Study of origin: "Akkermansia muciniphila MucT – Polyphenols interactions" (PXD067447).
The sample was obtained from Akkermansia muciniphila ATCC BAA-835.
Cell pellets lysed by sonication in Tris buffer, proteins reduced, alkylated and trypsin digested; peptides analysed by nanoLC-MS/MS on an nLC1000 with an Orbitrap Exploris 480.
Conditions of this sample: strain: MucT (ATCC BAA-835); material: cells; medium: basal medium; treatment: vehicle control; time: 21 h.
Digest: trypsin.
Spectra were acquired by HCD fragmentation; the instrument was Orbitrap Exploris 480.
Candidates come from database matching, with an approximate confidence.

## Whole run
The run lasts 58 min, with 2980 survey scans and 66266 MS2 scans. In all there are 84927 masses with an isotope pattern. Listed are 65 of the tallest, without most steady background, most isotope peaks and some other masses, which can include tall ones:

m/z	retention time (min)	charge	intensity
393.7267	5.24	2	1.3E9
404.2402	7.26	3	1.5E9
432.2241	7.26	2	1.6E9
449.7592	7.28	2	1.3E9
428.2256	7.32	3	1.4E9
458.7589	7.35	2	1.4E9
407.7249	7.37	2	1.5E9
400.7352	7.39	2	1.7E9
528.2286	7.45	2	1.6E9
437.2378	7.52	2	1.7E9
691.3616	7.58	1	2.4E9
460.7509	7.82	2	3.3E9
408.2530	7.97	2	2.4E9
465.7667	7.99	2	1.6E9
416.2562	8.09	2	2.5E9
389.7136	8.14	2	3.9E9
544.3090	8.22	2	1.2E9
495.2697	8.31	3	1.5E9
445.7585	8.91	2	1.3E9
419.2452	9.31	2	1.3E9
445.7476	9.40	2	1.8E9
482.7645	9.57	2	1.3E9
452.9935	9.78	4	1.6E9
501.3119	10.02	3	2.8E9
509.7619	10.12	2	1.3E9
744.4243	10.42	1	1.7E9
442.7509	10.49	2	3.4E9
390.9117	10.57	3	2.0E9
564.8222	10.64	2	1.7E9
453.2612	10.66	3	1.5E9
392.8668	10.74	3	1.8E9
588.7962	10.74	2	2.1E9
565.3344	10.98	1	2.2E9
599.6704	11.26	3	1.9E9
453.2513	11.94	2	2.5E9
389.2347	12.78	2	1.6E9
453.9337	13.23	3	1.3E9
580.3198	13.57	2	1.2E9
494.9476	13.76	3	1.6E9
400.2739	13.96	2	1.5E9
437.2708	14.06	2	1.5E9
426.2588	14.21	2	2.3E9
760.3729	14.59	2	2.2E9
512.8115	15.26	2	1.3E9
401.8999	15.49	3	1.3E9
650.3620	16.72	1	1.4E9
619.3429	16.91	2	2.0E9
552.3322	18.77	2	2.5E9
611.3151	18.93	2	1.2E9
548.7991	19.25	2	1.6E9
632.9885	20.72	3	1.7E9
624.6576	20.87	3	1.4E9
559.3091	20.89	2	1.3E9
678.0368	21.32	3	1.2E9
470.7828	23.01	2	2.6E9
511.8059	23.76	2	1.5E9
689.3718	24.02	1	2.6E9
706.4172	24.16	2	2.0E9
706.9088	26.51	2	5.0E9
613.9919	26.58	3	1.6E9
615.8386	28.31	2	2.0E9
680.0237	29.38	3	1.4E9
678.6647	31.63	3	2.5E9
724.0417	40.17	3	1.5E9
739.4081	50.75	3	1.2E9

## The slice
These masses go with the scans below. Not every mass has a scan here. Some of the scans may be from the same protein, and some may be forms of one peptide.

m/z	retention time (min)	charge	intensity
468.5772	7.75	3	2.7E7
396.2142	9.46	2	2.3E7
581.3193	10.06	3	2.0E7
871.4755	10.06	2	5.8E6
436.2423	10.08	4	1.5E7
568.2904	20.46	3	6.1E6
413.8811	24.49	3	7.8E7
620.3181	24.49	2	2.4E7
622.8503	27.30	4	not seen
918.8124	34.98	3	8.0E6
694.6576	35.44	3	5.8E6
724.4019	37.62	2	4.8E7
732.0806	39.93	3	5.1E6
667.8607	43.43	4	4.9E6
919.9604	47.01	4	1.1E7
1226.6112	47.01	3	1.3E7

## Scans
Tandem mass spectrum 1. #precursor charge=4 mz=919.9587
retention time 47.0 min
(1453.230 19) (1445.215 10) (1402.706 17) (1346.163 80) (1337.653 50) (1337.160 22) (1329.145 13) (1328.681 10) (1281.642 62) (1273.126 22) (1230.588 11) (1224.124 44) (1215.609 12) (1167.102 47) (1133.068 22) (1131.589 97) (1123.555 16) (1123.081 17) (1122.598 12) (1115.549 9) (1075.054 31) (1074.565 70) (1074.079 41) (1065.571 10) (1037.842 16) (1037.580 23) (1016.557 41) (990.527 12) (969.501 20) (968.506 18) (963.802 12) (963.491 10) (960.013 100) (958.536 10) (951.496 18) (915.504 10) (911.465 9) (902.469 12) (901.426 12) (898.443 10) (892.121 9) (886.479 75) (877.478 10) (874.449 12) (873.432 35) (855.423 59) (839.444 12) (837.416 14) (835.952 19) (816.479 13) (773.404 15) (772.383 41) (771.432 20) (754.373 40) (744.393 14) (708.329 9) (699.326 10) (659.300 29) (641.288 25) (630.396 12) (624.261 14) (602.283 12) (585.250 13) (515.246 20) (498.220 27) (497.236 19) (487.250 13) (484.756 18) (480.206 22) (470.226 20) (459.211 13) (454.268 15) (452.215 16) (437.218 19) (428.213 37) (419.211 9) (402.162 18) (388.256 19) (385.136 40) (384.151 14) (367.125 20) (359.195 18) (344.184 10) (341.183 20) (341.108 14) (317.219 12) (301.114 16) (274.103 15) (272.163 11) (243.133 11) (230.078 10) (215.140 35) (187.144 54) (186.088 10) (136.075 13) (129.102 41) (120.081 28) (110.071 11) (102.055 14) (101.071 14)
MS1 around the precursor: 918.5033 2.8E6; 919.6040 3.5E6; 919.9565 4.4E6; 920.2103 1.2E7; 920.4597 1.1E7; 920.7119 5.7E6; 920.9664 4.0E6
Identified fragments:
y3 +LGK 317.219
y4 +A 388.256
y6 +NK 630.396
y7 +W 816.479
y9 +AA 958.536
y14++ 771.432
y15++ +E 835.952
y16++ +T 886.479
y17++ +F 960.013
y18++ +L 1016.557
y19++ +D 1074.079
y20++ +D 1131.589
y21++ +A 1167.102
y22++ +N 1224.124
y23++ +D 1281.642
y24++ +E 1346.163
y25++ +I 1402.706
y26++ +T 1453.230
b2 +QG 186.088
b3 +D 301.114
b4 +T 402.162
b5 +I 515.246
b6 +S 602.283
b7 +G 659.300
b8 +I 772.383
b9 +T 873.432
b11 +IE 1115.549
b12 +D 1230.588
y1-H2O 129.102
y16-H2O++ 877.478
y17-NH3++ 951.496
y19-NH3++ 1065.571
y20-NH3++ 1123.081
y22-NH3++ 1215.609
y23-NH3++ 1273.126
y24-H2O++ 1337.160
y24-NH3++ 1337.653
b4-H2O 384.151
b4-NH3 385.136
b5-H2O 497.236
b5-NH3 498.220
b6-NH3 585.250
b7-H2O 641.288
b8-H2O 754.373
b9-H2O 855.423
b10-H2O 968.506
b10-NH3 969.501
a1 101.071
a5 487.250
a8 744.393
int(TI-CO) 187.144
int(TI) 215.140
int(DN) 230.078
int(IE) 243.133
int(GIT) 272.163
int(GDT) 274.103
int(TIE) 344.184
int(TISG) 359.195
int(TIED) 459.211
E immonium 102.055
F immonium 120.081
Ranking:
1) QGDTISGITIEDNADDLFTEQADRIAAWNKALGK, 99%
Source protein: Peptidyl-prolyl cis-trans isomerase (Amuc_1026, B2UQW7)

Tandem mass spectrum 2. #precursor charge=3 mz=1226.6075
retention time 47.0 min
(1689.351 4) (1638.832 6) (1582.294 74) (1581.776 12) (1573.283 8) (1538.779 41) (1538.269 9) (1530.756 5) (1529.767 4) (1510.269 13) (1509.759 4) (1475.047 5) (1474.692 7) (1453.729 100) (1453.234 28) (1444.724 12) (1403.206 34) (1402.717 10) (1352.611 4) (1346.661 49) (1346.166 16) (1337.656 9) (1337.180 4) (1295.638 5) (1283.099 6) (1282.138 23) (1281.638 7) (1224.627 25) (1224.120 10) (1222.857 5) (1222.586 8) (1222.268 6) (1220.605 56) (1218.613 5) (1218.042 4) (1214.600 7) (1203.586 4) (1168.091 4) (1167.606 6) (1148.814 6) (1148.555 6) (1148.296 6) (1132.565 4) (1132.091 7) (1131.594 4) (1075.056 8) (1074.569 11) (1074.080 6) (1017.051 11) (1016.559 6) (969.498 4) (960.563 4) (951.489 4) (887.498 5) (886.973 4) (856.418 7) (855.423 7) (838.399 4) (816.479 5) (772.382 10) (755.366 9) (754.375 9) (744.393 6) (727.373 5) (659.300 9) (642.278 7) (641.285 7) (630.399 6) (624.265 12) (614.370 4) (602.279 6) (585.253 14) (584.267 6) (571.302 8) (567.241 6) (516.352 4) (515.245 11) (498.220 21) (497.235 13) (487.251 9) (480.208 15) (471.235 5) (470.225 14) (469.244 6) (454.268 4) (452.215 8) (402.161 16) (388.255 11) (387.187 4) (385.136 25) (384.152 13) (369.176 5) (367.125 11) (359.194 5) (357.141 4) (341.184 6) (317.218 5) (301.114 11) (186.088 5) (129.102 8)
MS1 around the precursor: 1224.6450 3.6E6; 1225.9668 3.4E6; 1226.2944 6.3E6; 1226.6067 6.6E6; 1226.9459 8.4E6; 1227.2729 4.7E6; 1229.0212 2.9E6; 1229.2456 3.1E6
Relative to scan 1, the neutral mass is about 0.99 Da heavier. The peaks in common include that scan's b5, b6, b7, b8, y3, y4, y6 and y7. Shifted by that mass, divided by the ion's charge: that scan's y16++ to 886.973, y18++ to 1017.051, y19++ to 1074.569, y20++ to 1132.091, y21++ to 1167.606.
Identified fragments:
y3 +LGK 317.218
y4 +A 388.255
y5 +K 516.352
y6 +N 630.399
y7 +W 816.479
y8 +A 887.498
y11++ +RIA 614.370
y16++ 886.973
y18++ +LF 1017.051
y19++ +D 1074.569
y20++ +D 1132.091
y21++ +A 1167.606
y22++ +N 1224.627
y23++ +D 1282.138
y24++ +E 1346.661
y25++ +I 1403.206
y26++ +T 1453.729
y27++ +I 1510.269
y28++ +G 1538.779
y29++ +S 1582.294
y30++ +I 1638.832
y31++ +T 1689.351
b2 +QG 186.088
b3 +D 301.114
b4 +T 402.161
b5 +I 515.245
b6 +S 602.279
b7 +G 659.300
b8 +I 772.382
y1-H2O 129.102
y17-H2O++ 951.489
y24-H2O++ 1337.656
y26-H2O++ 1444.724
y28-H2O++ 1529.767
y29-H2O++ 1573.283
b4-H2O 384.152
b4-NH3 385.136
b5-H2O 497.235
b5-NH3 498.220
b6-H2O 584.267
b6-NH3 585.253
b7-H2O 641.285
b7-NH3 642.278
b8-H2O 754.375
b8-NH3 755.366
b9-H2O 855.423
b9-NH3 856.418
b10-NH3 969.498
a5 487.251
a8 744.393
parent-H2O+++ 1220.605
int(TISG) 359.194
int(GDTI) 387.187
Ranking:
1) QGDTISGITIEDNADDLFTEQ(deam)ADRIAAWNKALGK, 75%
Source protein: Peptidyl-prolyl cis-trans isomerase (Amuc_1026, B2UQW7), if the peptide is right

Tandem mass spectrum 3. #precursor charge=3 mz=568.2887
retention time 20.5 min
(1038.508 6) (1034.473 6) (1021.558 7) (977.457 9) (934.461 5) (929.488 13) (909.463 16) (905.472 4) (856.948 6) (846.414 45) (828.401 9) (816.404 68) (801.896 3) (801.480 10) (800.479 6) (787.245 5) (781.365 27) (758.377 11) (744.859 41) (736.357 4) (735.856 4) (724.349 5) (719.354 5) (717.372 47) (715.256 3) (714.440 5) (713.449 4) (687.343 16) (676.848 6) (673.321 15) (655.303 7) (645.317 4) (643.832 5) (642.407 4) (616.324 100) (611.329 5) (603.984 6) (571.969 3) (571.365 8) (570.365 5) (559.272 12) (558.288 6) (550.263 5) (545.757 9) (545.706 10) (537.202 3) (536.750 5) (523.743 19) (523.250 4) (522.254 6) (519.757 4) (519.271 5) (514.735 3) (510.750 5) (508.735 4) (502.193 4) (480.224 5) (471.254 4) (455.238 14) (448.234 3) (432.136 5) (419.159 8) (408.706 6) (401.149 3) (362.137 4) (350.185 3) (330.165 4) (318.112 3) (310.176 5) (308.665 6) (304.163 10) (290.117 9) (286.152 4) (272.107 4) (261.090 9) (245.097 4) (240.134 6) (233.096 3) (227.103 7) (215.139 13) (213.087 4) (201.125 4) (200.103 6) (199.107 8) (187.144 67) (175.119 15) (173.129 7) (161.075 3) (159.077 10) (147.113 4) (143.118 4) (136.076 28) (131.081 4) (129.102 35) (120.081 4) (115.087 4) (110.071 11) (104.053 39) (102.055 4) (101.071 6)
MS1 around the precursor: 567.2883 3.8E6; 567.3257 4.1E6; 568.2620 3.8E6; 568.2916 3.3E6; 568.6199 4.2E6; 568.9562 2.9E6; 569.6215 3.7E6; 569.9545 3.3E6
Identified fragments: no assignments
Ranking: no reliable match

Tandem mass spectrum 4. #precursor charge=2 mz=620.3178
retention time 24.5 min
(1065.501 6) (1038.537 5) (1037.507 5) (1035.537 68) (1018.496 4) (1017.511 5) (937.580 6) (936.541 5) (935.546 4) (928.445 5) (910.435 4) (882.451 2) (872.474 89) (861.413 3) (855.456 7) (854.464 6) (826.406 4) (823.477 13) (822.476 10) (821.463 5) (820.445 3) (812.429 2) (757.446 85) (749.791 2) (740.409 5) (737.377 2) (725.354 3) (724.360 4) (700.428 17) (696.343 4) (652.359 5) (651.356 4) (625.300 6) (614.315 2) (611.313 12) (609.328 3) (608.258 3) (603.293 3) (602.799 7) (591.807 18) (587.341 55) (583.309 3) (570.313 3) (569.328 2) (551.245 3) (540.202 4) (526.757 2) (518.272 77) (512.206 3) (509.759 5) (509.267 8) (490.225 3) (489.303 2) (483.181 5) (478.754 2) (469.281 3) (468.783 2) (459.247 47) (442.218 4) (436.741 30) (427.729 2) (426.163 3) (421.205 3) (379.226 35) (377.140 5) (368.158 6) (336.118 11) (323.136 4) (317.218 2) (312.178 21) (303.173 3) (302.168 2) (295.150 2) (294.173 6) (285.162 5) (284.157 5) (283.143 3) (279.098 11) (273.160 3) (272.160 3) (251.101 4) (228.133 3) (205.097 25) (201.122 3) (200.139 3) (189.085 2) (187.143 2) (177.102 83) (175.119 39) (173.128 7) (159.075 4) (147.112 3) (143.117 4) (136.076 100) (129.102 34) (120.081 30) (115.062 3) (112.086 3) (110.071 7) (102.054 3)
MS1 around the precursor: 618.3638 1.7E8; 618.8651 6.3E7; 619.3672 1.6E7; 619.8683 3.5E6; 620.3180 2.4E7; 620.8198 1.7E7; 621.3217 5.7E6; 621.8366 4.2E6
Identified fragments:
y1 +R 175.119
y2 +H 312.178
y3 +F 459.247
y4 +K 587.341
y5 +L 700.428
y6 +G 757.446
y6++ 379.226
y7 +D 872.474
y7++ 436.741
y8 +Y 1035.537
y8++ 518.272
y9++ +F 591.807
b2 +GF 205.097
b3 +Y 368.158
y2-NH3 295.150
y3-NH3 442.218
y4-H2O 569.328
y4-NH3 570.313
y7-H2O 854.464
y8-H2O++ 509.267
y8-NH3++ 509.759
a2 177.102
parent-H2O++ 611.313
int(YD-CO) 251.101
int(YD) 279.098
int(YDG) 336.118
int(FYD) 426.163
H immonium 110.071
R-NH3 immonium 112.086
F immonium 120.081
Y immonium 136.076
Ranking:
1) GFYDGLKFHR, 99%
Source protein: Peptidyl-prolyl cis-trans isomerase (Amuc_1026, B2UQW7)

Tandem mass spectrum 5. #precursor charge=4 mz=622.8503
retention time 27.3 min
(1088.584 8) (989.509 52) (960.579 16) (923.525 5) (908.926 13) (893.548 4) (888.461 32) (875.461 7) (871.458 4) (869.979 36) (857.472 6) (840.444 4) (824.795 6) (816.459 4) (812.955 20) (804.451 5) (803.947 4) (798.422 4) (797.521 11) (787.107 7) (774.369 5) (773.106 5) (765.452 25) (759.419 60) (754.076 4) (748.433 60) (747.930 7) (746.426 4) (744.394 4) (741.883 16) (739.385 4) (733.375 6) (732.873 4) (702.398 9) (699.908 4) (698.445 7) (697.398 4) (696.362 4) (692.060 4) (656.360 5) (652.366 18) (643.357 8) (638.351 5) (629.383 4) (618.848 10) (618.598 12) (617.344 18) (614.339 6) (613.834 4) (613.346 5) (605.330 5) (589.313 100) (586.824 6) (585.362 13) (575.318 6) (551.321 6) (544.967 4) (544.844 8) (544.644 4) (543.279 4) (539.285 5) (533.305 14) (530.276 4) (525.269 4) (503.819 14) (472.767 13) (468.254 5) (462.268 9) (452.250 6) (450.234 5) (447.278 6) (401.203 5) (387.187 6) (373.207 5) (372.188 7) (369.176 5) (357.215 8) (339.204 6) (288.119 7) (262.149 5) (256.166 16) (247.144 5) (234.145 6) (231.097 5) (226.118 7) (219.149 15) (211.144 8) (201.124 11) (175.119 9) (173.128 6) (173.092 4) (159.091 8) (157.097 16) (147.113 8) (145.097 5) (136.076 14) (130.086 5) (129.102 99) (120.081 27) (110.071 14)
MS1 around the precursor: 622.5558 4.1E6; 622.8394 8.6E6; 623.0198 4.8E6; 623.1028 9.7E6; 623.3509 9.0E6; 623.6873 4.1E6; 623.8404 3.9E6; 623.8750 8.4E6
Identified fragments:
y1 +K 147.113
y2 +S 234.145
y4 +FA 452.250
y5 +V 551.321
y6 +T 652.366
y7 +L 765.452
y8 +K 893.548
y8++ 447.278
y9++ +I 503.819
y14++ 747.930
y15++ +H 816.459
y15+++ 544.644
y17++ +TI 923.525
b2 +AT 173.092
b3 +D 288.119
b7 744.394
b8 +I 857.472
b14++ 741.883
b15++ +I 798.422
b16+++ +K 575.318
y1-H2O 129.102
y1-NH3 130.086
y5-H2O 533.305
y7-NH3 748.433
b8-NH3 840.444
b10-H2O++ 539.285
b14-H2O++ 732.873
b14-NH3++ 733.375
a2 145.097
parent-NH3++++ 618.598
H immonium 110.071
F immonium 120.081
parent-NH3++++ M+1 618.848
Ranking:
1) ATDKNITIHTSKGDIKLTVFASK, 99%
Source protein: Peptidyl-prolyl cis-trans isomerase (Amuc_1026, B2UQW7)
Probably co-isolated: GVVTEGIPMVSR, charge 2, m/z 622.84; its peaks: b2 157.097, y1 175.119, b3 256.166, y2 262.149, b4 357.215, b6 543.279, y5 589.313, b7 656.360, y6 702.398, y7 759.419, y8 888.461, y9 989.509, y10 1088.584

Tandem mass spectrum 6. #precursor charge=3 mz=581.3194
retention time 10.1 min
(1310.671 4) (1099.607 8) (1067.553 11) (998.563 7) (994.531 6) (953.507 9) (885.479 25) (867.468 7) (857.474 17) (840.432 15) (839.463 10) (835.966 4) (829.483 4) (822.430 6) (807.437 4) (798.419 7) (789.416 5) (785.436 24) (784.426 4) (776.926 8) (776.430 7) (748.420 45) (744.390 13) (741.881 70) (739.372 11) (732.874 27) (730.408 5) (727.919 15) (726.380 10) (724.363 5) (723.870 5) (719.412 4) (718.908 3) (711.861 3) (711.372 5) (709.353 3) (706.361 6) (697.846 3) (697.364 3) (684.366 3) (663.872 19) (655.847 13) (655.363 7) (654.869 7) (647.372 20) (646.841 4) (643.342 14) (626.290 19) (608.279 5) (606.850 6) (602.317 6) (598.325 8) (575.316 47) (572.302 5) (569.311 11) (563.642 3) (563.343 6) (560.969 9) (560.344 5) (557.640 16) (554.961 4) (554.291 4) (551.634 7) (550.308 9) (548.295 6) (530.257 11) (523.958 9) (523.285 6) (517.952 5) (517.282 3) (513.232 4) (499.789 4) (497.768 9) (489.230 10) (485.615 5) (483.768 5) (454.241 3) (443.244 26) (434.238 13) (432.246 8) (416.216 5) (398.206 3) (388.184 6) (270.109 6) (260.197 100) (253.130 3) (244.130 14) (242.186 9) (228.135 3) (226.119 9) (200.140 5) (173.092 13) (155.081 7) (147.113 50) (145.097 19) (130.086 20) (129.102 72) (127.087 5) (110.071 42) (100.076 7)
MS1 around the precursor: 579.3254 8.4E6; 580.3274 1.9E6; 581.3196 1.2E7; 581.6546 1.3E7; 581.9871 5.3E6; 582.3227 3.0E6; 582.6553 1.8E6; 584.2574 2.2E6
Compared with scan 5, the neutral mass is about 746.44 Da lighter. Shared peaks include scan 5's b2, b7, b8, b14++, b15++ and y1. Moved by the same mass, divided by the ion's charge: that scan's y15++ to 443.244 (y8++ here), y17++ to 550.308 (y10++ here).
Identified fragments:
y1 +K 147.113
y2 +I 260.197
y4 +GD 432.246
y5 +K 560.344
y6 +S 647.372
y7 +T 748.420
y8 +H 885.479
y8++ 443.244
y9 +I 998.563
y9++ 499.789
y10 +T 1099.607
y10++ 550.308
y11++ +I 606.850
y12++ +N 663.872
y13++ +K 727.919
y13+++ 485.615
y14++ +D 785.436
y14+++ 523.958
y15+++ +T 557.640
b2 +AT 173.092
b4 +DK 416.216
b5 +N 530.257
b6 +I 643.342
b7 +T 744.390
b8 +I 857.474
b9 +H 994.531
b9++ 497.768
b10++ +T 548.295
b13++ +SKG 684.366
b14++ +D 741.881
b15++ +I 798.419
y1-H2O 129.102
y1-NH3 130.086
y2-H2O 242.186
y7-H2O 730.408
y8-H2O 867.468
y8-H2O++ 434.238
y12-H2O++ 654.869
y12-NH3++ 655.363
y13-H2O++ 718.908
y13-NH3++ 719.412
y14-H2O++ 776.430
y14-NH3++ 776.926
b2-H2O 155.081
b3-H2O 270.109
b4-H2O 398.206
b5-NH3 513.232
b7-H2O 726.380
b8-H2O 839.463
b14-H2O++ 732.874
b15-H2O++ 789.416
a2 145.097
a8 829.483
parent-H2O+++ 575.316
int(NI-CO) 200.140
int(NI) 228.135
int(DK) 244.130
int(SKGD) 388.184
int(HTSK) 454.241
H immonium 110.071
Ranking:
1) ATDKNITIHTSKGDIK, 99%
Source protein: Peptidyl-prolyl cis-trans isomerase (Amuc_1026, B2UQW7)

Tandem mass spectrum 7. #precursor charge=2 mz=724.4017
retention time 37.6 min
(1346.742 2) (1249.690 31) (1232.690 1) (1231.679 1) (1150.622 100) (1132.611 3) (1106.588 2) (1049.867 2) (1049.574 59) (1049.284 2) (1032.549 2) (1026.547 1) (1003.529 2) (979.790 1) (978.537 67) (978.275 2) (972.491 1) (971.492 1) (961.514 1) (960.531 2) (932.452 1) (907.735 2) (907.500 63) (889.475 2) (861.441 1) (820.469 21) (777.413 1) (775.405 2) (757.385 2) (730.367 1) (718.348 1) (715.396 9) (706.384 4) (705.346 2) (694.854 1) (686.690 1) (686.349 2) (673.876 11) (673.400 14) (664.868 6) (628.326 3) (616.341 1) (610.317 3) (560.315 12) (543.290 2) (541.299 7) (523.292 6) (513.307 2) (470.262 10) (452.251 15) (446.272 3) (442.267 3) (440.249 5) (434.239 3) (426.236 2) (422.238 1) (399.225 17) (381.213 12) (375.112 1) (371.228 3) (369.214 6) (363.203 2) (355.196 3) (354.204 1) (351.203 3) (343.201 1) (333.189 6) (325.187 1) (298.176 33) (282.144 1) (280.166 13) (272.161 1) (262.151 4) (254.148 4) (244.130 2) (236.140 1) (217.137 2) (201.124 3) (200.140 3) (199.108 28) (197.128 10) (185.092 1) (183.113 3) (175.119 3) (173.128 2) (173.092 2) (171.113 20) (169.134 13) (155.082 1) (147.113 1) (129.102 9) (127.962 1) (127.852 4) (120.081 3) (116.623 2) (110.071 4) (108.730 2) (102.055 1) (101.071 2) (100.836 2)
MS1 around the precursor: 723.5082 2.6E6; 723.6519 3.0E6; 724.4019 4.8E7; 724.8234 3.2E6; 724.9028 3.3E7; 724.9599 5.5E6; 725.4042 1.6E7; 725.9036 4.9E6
Identified fragments:
y1 +R 175.119
y2 +S 262.151
y3 +A 333.189
y4 +L 446.272
y5 +N 560.315
y6 +L 673.400
y7 +F 820.469
y8 +S 907.500
y9 +A 978.537
y10 +A 1049.574
y11 +T 1150.622
y12 +V 1249.690
y13 +P 1346.742
y13++ 673.876
b2 +TP 199.108
b3 +V 298.176
b4 +T 399.225
b5 +A 470.262
b6 +A 541.299
b7 +S 628.326
b8 +F 775.405
y5-NH3 543.290
y9-H2O 960.531
y9-NH3 961.514
y10-NH3 1032.549
y11-H2O 1132.611
y12-H2O 1231.679
y12-H2O++ 616.341
y13-H2O++ 664.868
b3-H2O 280.166
b4-H2O 381.213
b5-H2O 452.251
b6-H2O 523.292
b7-H2O 610.317
b8-H2O 757.385
a2 171.113
a4 371.228
a5 442.267
a6 513.307
parent-H2O++ 715.396
int(TA-H2O) 155.082
int(PV-CO) 169.134
int(TA) 173.092
int(VT-CO) 173.128
int(VT-H2O) 183.113
int(PV) 197.128
int(VT) 201.124
int(TAA) 244.130
int(VTA-H2O) 254.148
int(VTA) 272.161
int(VTAA) 343.201
int(PVTA) 369.214
int(PVTAA) 440.249
F immonium 120.081
y12-H2O M+1 1232.690
Ranking:
1) TPVTAASFLNLASR, 99%
Source protein: Peptidyl-prolyl cis-trans isomerase (Amuc_1026, B2UQW7)

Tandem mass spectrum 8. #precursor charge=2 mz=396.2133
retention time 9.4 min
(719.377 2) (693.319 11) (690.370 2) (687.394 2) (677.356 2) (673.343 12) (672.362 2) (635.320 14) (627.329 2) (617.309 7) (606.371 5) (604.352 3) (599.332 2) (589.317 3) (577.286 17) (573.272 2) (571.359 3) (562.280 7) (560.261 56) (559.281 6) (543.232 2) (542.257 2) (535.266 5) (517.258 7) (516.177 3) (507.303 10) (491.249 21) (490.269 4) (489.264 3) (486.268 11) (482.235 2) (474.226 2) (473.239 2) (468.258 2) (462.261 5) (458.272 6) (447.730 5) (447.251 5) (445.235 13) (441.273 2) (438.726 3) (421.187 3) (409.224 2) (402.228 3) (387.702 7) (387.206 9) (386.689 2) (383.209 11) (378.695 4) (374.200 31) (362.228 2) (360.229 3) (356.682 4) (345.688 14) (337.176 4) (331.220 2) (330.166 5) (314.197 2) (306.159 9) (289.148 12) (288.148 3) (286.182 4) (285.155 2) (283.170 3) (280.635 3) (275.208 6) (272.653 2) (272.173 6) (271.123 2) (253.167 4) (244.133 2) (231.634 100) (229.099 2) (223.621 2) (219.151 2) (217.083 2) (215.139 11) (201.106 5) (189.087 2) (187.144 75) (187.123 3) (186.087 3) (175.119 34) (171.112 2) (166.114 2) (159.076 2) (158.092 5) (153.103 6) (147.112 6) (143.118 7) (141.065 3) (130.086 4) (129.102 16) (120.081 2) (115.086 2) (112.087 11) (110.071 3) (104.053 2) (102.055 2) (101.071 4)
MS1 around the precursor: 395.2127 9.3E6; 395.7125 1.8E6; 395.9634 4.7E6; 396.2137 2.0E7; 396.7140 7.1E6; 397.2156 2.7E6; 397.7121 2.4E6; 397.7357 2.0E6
Identified fragments:
y1 +R 175.119
y4 +SLS 462.261
y4++ 231.634
y5 +D 577.286
y5++ 289.148
y6 +I 690.370
y6++ 345.688
b2 +TI 215.139
b3 +D 330.166
b6 +SLS 617.309
y1-NH3 158.092
y4-NH3 445.235
y5-H2O 559.281
y5-NH3 560.261
y5-NH3++ 280.635
y6-H2O 672.362
y6-NH3 673.343
y6-NH3++ 337.176
a2 187.144
a6 589.317
parent-H2O++ 387.206
parent-NH3++ 387.702
R-NH3 immonium 112.087
Ranking:
1) TIDSLSR, 50%
Source protein: Lipocalin-like domain-containing protein (Amuc_1202, B2URE2), if the peptide is right

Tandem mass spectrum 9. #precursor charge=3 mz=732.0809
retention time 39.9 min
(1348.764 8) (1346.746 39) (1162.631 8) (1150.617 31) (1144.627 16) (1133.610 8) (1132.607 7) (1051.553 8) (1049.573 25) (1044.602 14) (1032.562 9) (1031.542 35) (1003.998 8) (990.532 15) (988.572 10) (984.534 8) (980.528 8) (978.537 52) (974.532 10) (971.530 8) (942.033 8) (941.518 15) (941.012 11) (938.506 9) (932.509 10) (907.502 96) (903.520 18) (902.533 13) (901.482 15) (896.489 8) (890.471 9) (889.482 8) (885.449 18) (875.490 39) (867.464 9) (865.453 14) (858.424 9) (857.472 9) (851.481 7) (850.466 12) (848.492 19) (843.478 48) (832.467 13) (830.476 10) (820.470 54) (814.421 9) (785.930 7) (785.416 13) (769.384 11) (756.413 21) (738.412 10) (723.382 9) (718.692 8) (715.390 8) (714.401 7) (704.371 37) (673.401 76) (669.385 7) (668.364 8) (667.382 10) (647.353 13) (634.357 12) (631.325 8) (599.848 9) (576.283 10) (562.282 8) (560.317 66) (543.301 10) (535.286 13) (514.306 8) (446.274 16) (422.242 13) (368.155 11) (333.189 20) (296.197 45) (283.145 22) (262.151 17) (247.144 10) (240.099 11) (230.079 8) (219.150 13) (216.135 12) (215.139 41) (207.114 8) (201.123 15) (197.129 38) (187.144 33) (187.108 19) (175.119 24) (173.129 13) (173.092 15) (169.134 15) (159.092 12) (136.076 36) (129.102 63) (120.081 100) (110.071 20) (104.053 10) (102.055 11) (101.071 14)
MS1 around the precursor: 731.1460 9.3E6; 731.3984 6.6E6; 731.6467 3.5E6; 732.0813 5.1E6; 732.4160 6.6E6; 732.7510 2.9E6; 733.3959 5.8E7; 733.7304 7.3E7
Against scan 7, this peptide measures about 746.43 Da heavier. Recurring here: scan 7's y5, y6, y7, y8, y9, y10, y11 and y13. Shifted by that mass: scan 7's b3 to 1044.602 (b10 here).
Identified fragments:
y1 +R 175.119
y2 +S 262.151
y3 +A 333.189
y4 +L 446.274
y5 +N 560.317
y6 +L 673.401
y7 +F 820.470
y8 +S 907.502
y9 +A 978.537
y10 +A 1049.573
y11 +T 1150.617
y13 +PV 1346.746
y18++ 941.012
b2 +LT 215.139
b8 848.492
b10 +PV 1044.602
y8-H2O 889.482
y8-NH3 890.471
y10-NH3 1032.562
y11-H2O 1132.607
y11-NH3 1133.610
y14-H2O++ 715.390
y18-NH3++ 932.509
b2-H2O 197.129
b3-H2O 296.197
b5-H2O 514.306
b8-H2O 830.476
b12-H2O++ 599.848
a2 187.144
int(TA) 173.092
int(TV-CO) 173.129
int(TV) 201.123
int(SK) 216.135
int(VF-CO) 219.150
int(VF) 247.144
F immonium 120.081
y18++ M+1 941.518
Ranking:
1) LTVFASKTPVTAASFLNLASR, 99%
Source protein: Peptidyl-prolyl cis-trans isomerase (Amuc_1026, B2UQW7)

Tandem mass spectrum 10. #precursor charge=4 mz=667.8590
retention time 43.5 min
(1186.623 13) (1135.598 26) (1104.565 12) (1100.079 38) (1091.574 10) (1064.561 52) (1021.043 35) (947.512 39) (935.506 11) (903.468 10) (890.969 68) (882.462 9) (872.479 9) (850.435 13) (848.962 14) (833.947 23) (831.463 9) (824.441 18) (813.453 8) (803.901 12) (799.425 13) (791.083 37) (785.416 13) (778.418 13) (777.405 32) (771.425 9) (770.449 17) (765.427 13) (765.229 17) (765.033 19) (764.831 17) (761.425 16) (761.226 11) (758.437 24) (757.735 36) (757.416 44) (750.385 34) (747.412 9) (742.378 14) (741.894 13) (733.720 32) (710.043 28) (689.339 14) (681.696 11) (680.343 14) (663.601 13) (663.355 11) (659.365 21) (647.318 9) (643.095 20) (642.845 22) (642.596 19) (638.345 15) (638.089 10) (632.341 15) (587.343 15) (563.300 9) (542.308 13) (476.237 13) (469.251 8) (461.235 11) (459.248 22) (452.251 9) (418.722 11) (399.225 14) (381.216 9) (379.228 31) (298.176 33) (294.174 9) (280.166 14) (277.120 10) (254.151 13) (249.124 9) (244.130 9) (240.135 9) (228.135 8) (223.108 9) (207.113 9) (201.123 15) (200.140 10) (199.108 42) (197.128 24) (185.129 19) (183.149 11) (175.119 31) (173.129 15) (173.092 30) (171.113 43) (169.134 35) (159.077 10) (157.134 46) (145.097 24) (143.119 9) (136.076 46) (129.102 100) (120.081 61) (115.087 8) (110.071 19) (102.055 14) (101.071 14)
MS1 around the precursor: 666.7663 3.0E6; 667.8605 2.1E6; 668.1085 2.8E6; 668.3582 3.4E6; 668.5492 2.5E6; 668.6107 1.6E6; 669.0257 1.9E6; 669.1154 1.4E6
Against scan 7, this peptide measures about 1220.62 Da heavier. The peaks in common include scan 7's b2, b3, b4 and y1.
Identified fragments:
y1 +R 175.119
y3 +FH 459.248
y4 +K 587.343
y4++ 294.174
y6++ +GL 379.228
y7 +D 872.479
y13++ 777.405
y14++ +L 833.947
y15++ +N 890.969
y16++ +L 947.512
y17++ +F 1021.043
y18++ +S 1064.561
y18+++ 710.043
y19++ +A 1100.079
y19+++ 733.720
y20++ +A 1135.598
y21+++ +T 791.083
y23++++ +PV 642.596
b2 +TP 199.108
b3 +V 298.176
b4 +T 399.225
y15-NH3++ 882.462
y19-NH3++ 1091.574
b3-H2O 280.166
b4-H2O 381.216
b5-H2O 452.251
a2 171.113
parent-H2O++++ 663.355
parent-NH3++++ 663.601
int(TA-CO) 145.097
int(LA-CO) 157.134
int(AS) 159.077
int(PV-CO) 169.134
int(TA) 173.092
int(VT-CO) 173.129
int(LA) 185.129
int(PV) 197.128
int(LN-CO) 200.140
int(VT) 201.123
int(LN) 228.135
int(TAA) 244.130
H immonium 110.071
F immonium 120.081
Y immonium 136.076
y23++++ M+1 642.845
y23++++ M+2 643.095
Ranking:
1) TPVTAASFLNLASRGFYDGLKFHR, 99%
Source protein: Peptidyl-prolyl cis-trans isomerase (Amuc_1026, B2UQW7)

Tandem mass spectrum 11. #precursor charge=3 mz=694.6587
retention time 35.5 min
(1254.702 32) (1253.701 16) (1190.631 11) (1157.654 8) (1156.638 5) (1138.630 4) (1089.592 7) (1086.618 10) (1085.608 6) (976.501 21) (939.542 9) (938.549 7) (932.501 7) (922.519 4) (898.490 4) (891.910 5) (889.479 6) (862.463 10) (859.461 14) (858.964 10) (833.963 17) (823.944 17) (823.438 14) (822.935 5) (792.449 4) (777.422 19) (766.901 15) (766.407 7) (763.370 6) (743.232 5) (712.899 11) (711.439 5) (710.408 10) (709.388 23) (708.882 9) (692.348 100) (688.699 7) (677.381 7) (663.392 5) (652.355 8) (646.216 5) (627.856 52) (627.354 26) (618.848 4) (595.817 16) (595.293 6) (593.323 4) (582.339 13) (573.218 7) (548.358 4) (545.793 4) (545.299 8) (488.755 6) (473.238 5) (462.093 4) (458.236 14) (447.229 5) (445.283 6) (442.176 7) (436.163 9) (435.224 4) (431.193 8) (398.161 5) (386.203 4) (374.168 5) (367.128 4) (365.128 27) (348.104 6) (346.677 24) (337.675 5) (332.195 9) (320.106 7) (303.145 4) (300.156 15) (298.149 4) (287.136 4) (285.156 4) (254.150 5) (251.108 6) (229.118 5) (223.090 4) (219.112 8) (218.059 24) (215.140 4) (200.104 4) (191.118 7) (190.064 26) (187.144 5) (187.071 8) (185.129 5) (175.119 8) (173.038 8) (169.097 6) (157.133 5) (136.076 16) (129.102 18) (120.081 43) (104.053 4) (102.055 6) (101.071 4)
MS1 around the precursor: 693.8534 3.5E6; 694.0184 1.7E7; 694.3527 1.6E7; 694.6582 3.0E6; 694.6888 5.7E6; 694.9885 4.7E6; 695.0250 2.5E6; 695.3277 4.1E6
Identified fragments: no assignments
Ranking: unknown
Seems to contain ions of: NCFALDYPAFDIKHLGQK, charge 3, m/z 694.02; its peaks: b2 218.059, y3 332.195, b3 365.128, b4 436.163, y5 582.339, y9 1085.608, y11 1253.701

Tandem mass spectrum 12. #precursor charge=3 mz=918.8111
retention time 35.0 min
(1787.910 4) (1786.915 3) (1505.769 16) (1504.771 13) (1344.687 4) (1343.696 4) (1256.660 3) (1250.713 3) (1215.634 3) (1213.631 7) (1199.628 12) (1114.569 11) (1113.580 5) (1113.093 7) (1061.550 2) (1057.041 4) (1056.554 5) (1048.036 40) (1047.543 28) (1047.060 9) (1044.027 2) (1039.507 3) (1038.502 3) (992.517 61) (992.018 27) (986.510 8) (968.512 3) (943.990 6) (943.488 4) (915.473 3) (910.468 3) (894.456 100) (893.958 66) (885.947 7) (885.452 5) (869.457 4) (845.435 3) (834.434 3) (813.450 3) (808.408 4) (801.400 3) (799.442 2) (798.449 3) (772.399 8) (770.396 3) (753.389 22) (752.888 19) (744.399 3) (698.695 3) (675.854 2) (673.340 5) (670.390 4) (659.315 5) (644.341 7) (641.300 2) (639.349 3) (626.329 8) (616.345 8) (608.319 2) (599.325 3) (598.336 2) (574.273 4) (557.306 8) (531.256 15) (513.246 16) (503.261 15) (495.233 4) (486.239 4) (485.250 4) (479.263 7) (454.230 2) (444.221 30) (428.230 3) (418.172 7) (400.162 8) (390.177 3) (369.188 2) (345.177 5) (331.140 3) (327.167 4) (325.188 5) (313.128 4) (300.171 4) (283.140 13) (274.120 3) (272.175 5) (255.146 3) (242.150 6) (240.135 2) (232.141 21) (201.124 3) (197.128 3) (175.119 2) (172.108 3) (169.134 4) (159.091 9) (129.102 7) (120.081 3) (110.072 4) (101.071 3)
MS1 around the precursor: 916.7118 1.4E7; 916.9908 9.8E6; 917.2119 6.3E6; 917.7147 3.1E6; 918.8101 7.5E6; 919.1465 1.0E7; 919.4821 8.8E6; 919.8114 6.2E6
Identified fragments:
y1 +R 175.119
y2 +G 232.141
y4 +PD 444.221
y5 +L 557.306
y6 +L 670.390
y7 +Q 798.449
y9 +GM 986.510
y10 +Q 1114.569
y11 +V 1213.631
y12++ +H 675.854
y14 +PG 1504.771
y14++ 752.888
y16++ +GQ 845.435
y17 +P 1786.915
y17++ 893.958
y18++ +V 943.488
y19++ +P 992.018
b2 +LS 201.124
b4 +GS 345.177
b5 +W 531.256
b6 +I 644.341
b7 +Q 772.399
b8 +P 869.457
y9-NH3++ 485.250
y15-NH3++ 808.408
b3-H2O 240.135
b4-H2O 327.167
b5-H2O 513.246
b6-H2O 626.329
a5 503.261
a6 616.345
int(PV-CO) 169.134
int(PV) 197.128
int(IQ) 242.150
int(WI-CO) 272.175
int(SW) 274.120
int(PGQ) 283.140
int(WI) 300.171
int(GSW-H2O) 313.128
int(QPV) 325.188
int(GSW) 331.140
int(SGSW) 418.172
int(WIQ) 428.230
int(PVPGQ) 479.263
int(PGQPGH) 574.273
Q immonium 101.071
H immonium 110.072
W immonium 159.091
y14++ M+1 753.389
y17++ M+1 894.456
y18++ M+1 943.990
y19++ M+1 992.517
y14 M+1 1505.769
y17 M+1 1787.910
Ranking:
1) LSGSWIQPVPGQPGHVQGMQLLPDGR, 99%
Source protein: Lipocalin-like domain-containing protein (Amuc_1202, B2URE2)

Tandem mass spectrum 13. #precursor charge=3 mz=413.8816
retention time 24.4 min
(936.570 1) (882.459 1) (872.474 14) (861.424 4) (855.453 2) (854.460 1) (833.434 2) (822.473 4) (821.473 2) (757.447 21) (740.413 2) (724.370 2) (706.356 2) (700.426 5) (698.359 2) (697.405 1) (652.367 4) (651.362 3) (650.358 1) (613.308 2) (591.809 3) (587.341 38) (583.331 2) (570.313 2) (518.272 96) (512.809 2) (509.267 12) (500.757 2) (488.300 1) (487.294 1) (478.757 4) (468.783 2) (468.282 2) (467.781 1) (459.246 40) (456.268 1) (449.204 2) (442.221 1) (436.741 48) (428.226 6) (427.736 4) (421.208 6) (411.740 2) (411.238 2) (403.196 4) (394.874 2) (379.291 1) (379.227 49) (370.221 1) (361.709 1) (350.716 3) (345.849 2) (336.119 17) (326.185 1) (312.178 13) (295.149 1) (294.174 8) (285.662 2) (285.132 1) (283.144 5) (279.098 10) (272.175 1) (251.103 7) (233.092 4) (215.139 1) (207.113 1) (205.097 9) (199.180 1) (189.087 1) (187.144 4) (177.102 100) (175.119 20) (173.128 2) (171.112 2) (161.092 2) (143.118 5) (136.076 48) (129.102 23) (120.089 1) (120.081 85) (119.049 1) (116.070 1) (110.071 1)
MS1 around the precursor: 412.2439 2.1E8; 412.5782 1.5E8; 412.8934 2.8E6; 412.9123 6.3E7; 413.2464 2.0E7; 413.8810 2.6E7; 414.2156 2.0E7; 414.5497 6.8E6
The same neutral mass as scan 4, at another charge and at about the same time. Recurring here: scan 4's y4, y5, y6, y6++, y7, y7++, y8++ and y9++.
Identified fragments:
y1 +R 175.119
y2 +H 312.178
y3 +F 459.246
y4 +K 587.341
y4++ 294.174
y5 +L 700.426
y5++ 350.716
y6 +G 757.447
y6++ 379.227
y7 +D 872.474
y7++ 436.741
y8++ +Y 518.272
y8+++ 345.849
y9++ +F 591.809
y9+++ 394.874
b2 +GF 205.097
y2-NH3 295.149
y3-NH3 442.221
y4-NH3 570.313
y4-NH3++ 285.662
y6-NH3 740.413
y7-H2O 854.460
y7-NH3 855.453
y7-H2O++ 427.736
y7-NH3++ 428.226
y8-H2O++ 509.267
a2 177.102
int(GL-CO) 143.118
int(GL) 171.112
int(YD-CO) 251.103
int(YD) 279.098
int(YDG) 336.119
int(YDGL) 449.204
H immonium 110.071
F immonium 120.081
Y immonium 136.076
Ranking:
1) GFYDGLKFHR, 99%
Source protein: Peptidyl-prolyl cis-trans isomerase (Amuc_1026, B2UQW7)

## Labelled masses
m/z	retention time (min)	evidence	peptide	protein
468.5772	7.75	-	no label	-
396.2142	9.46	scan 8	TIDSLSR (uncertain)	Lipocalin-like domain-containing protein (B2URE2), if the peptide is right
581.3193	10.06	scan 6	ATDKNITIHTSKGDIK	Peptidyl-prolyl cis-trans isomerase (B2UQW7)
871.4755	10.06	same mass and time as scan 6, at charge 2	ATDKNITIHTSKGDIK	Peptidyl-prolyl cis-trans isomerase (B2UQW7)
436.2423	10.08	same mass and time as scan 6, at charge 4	ATDKNITIHTSKGDIK	Peptidyl-prolyl cis-trans isomerase (B2UQW7)
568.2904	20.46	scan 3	no label	-
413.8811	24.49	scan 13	GFYDGLKFHR	Peptidyl-prolyl cis-trans isomerase (B2UQW7)
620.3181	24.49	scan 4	GFYDGLKFHR	Peptidyl-prolyl cis-trans isomerase (B2UQW7)
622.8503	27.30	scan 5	ATDKNITIHTSKGDIKLTVFASK	Peptidyl-prolyl cis-trans isomerase (B2UQW7)
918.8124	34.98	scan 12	LSGSWIQPVPGQPGHVQGMQLLPDGR	Lipocalin-like domain-containing protein (B2URE2)
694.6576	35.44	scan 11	no label	-
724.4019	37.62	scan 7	TPVTAASFLNLASR	Peptidyl-prolyl cis-trans isomerase (B2UQW7)
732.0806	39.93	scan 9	LTVFASKTPVTAASFLNLASR	Peptidyl-prolyl cis-trans isomerase (B2UQW7)
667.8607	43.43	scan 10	TPVTAASFLNLASRGFYDGLKFHR	Peptidyl-prolyl cis-trans isomerase (B2UQW7)
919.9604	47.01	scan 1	QGDTISGITIEDNADDLFTEQADRIAAWNKALGK	Peptidyl-prolyl cis-trans isomerase (B2UQW7)
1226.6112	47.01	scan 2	QGDTISGITIEDNADDLFTEQ(deam)ADRIAAWNKALGK (uncertain)	Peptidyl-prolyl cis-trans isomerase (B2UQW7), if the peptide is right

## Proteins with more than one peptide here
- Scans 1, 4, 5, 6, 7, 9, 10 and 13: 7 peptides of Peptidyl-prolyl cis-trans isomerase (Amuc_1026, B2UQW7). These scans cover residues 2-48 and 134-167 of its 167 residues. Scan 2 may belong here too.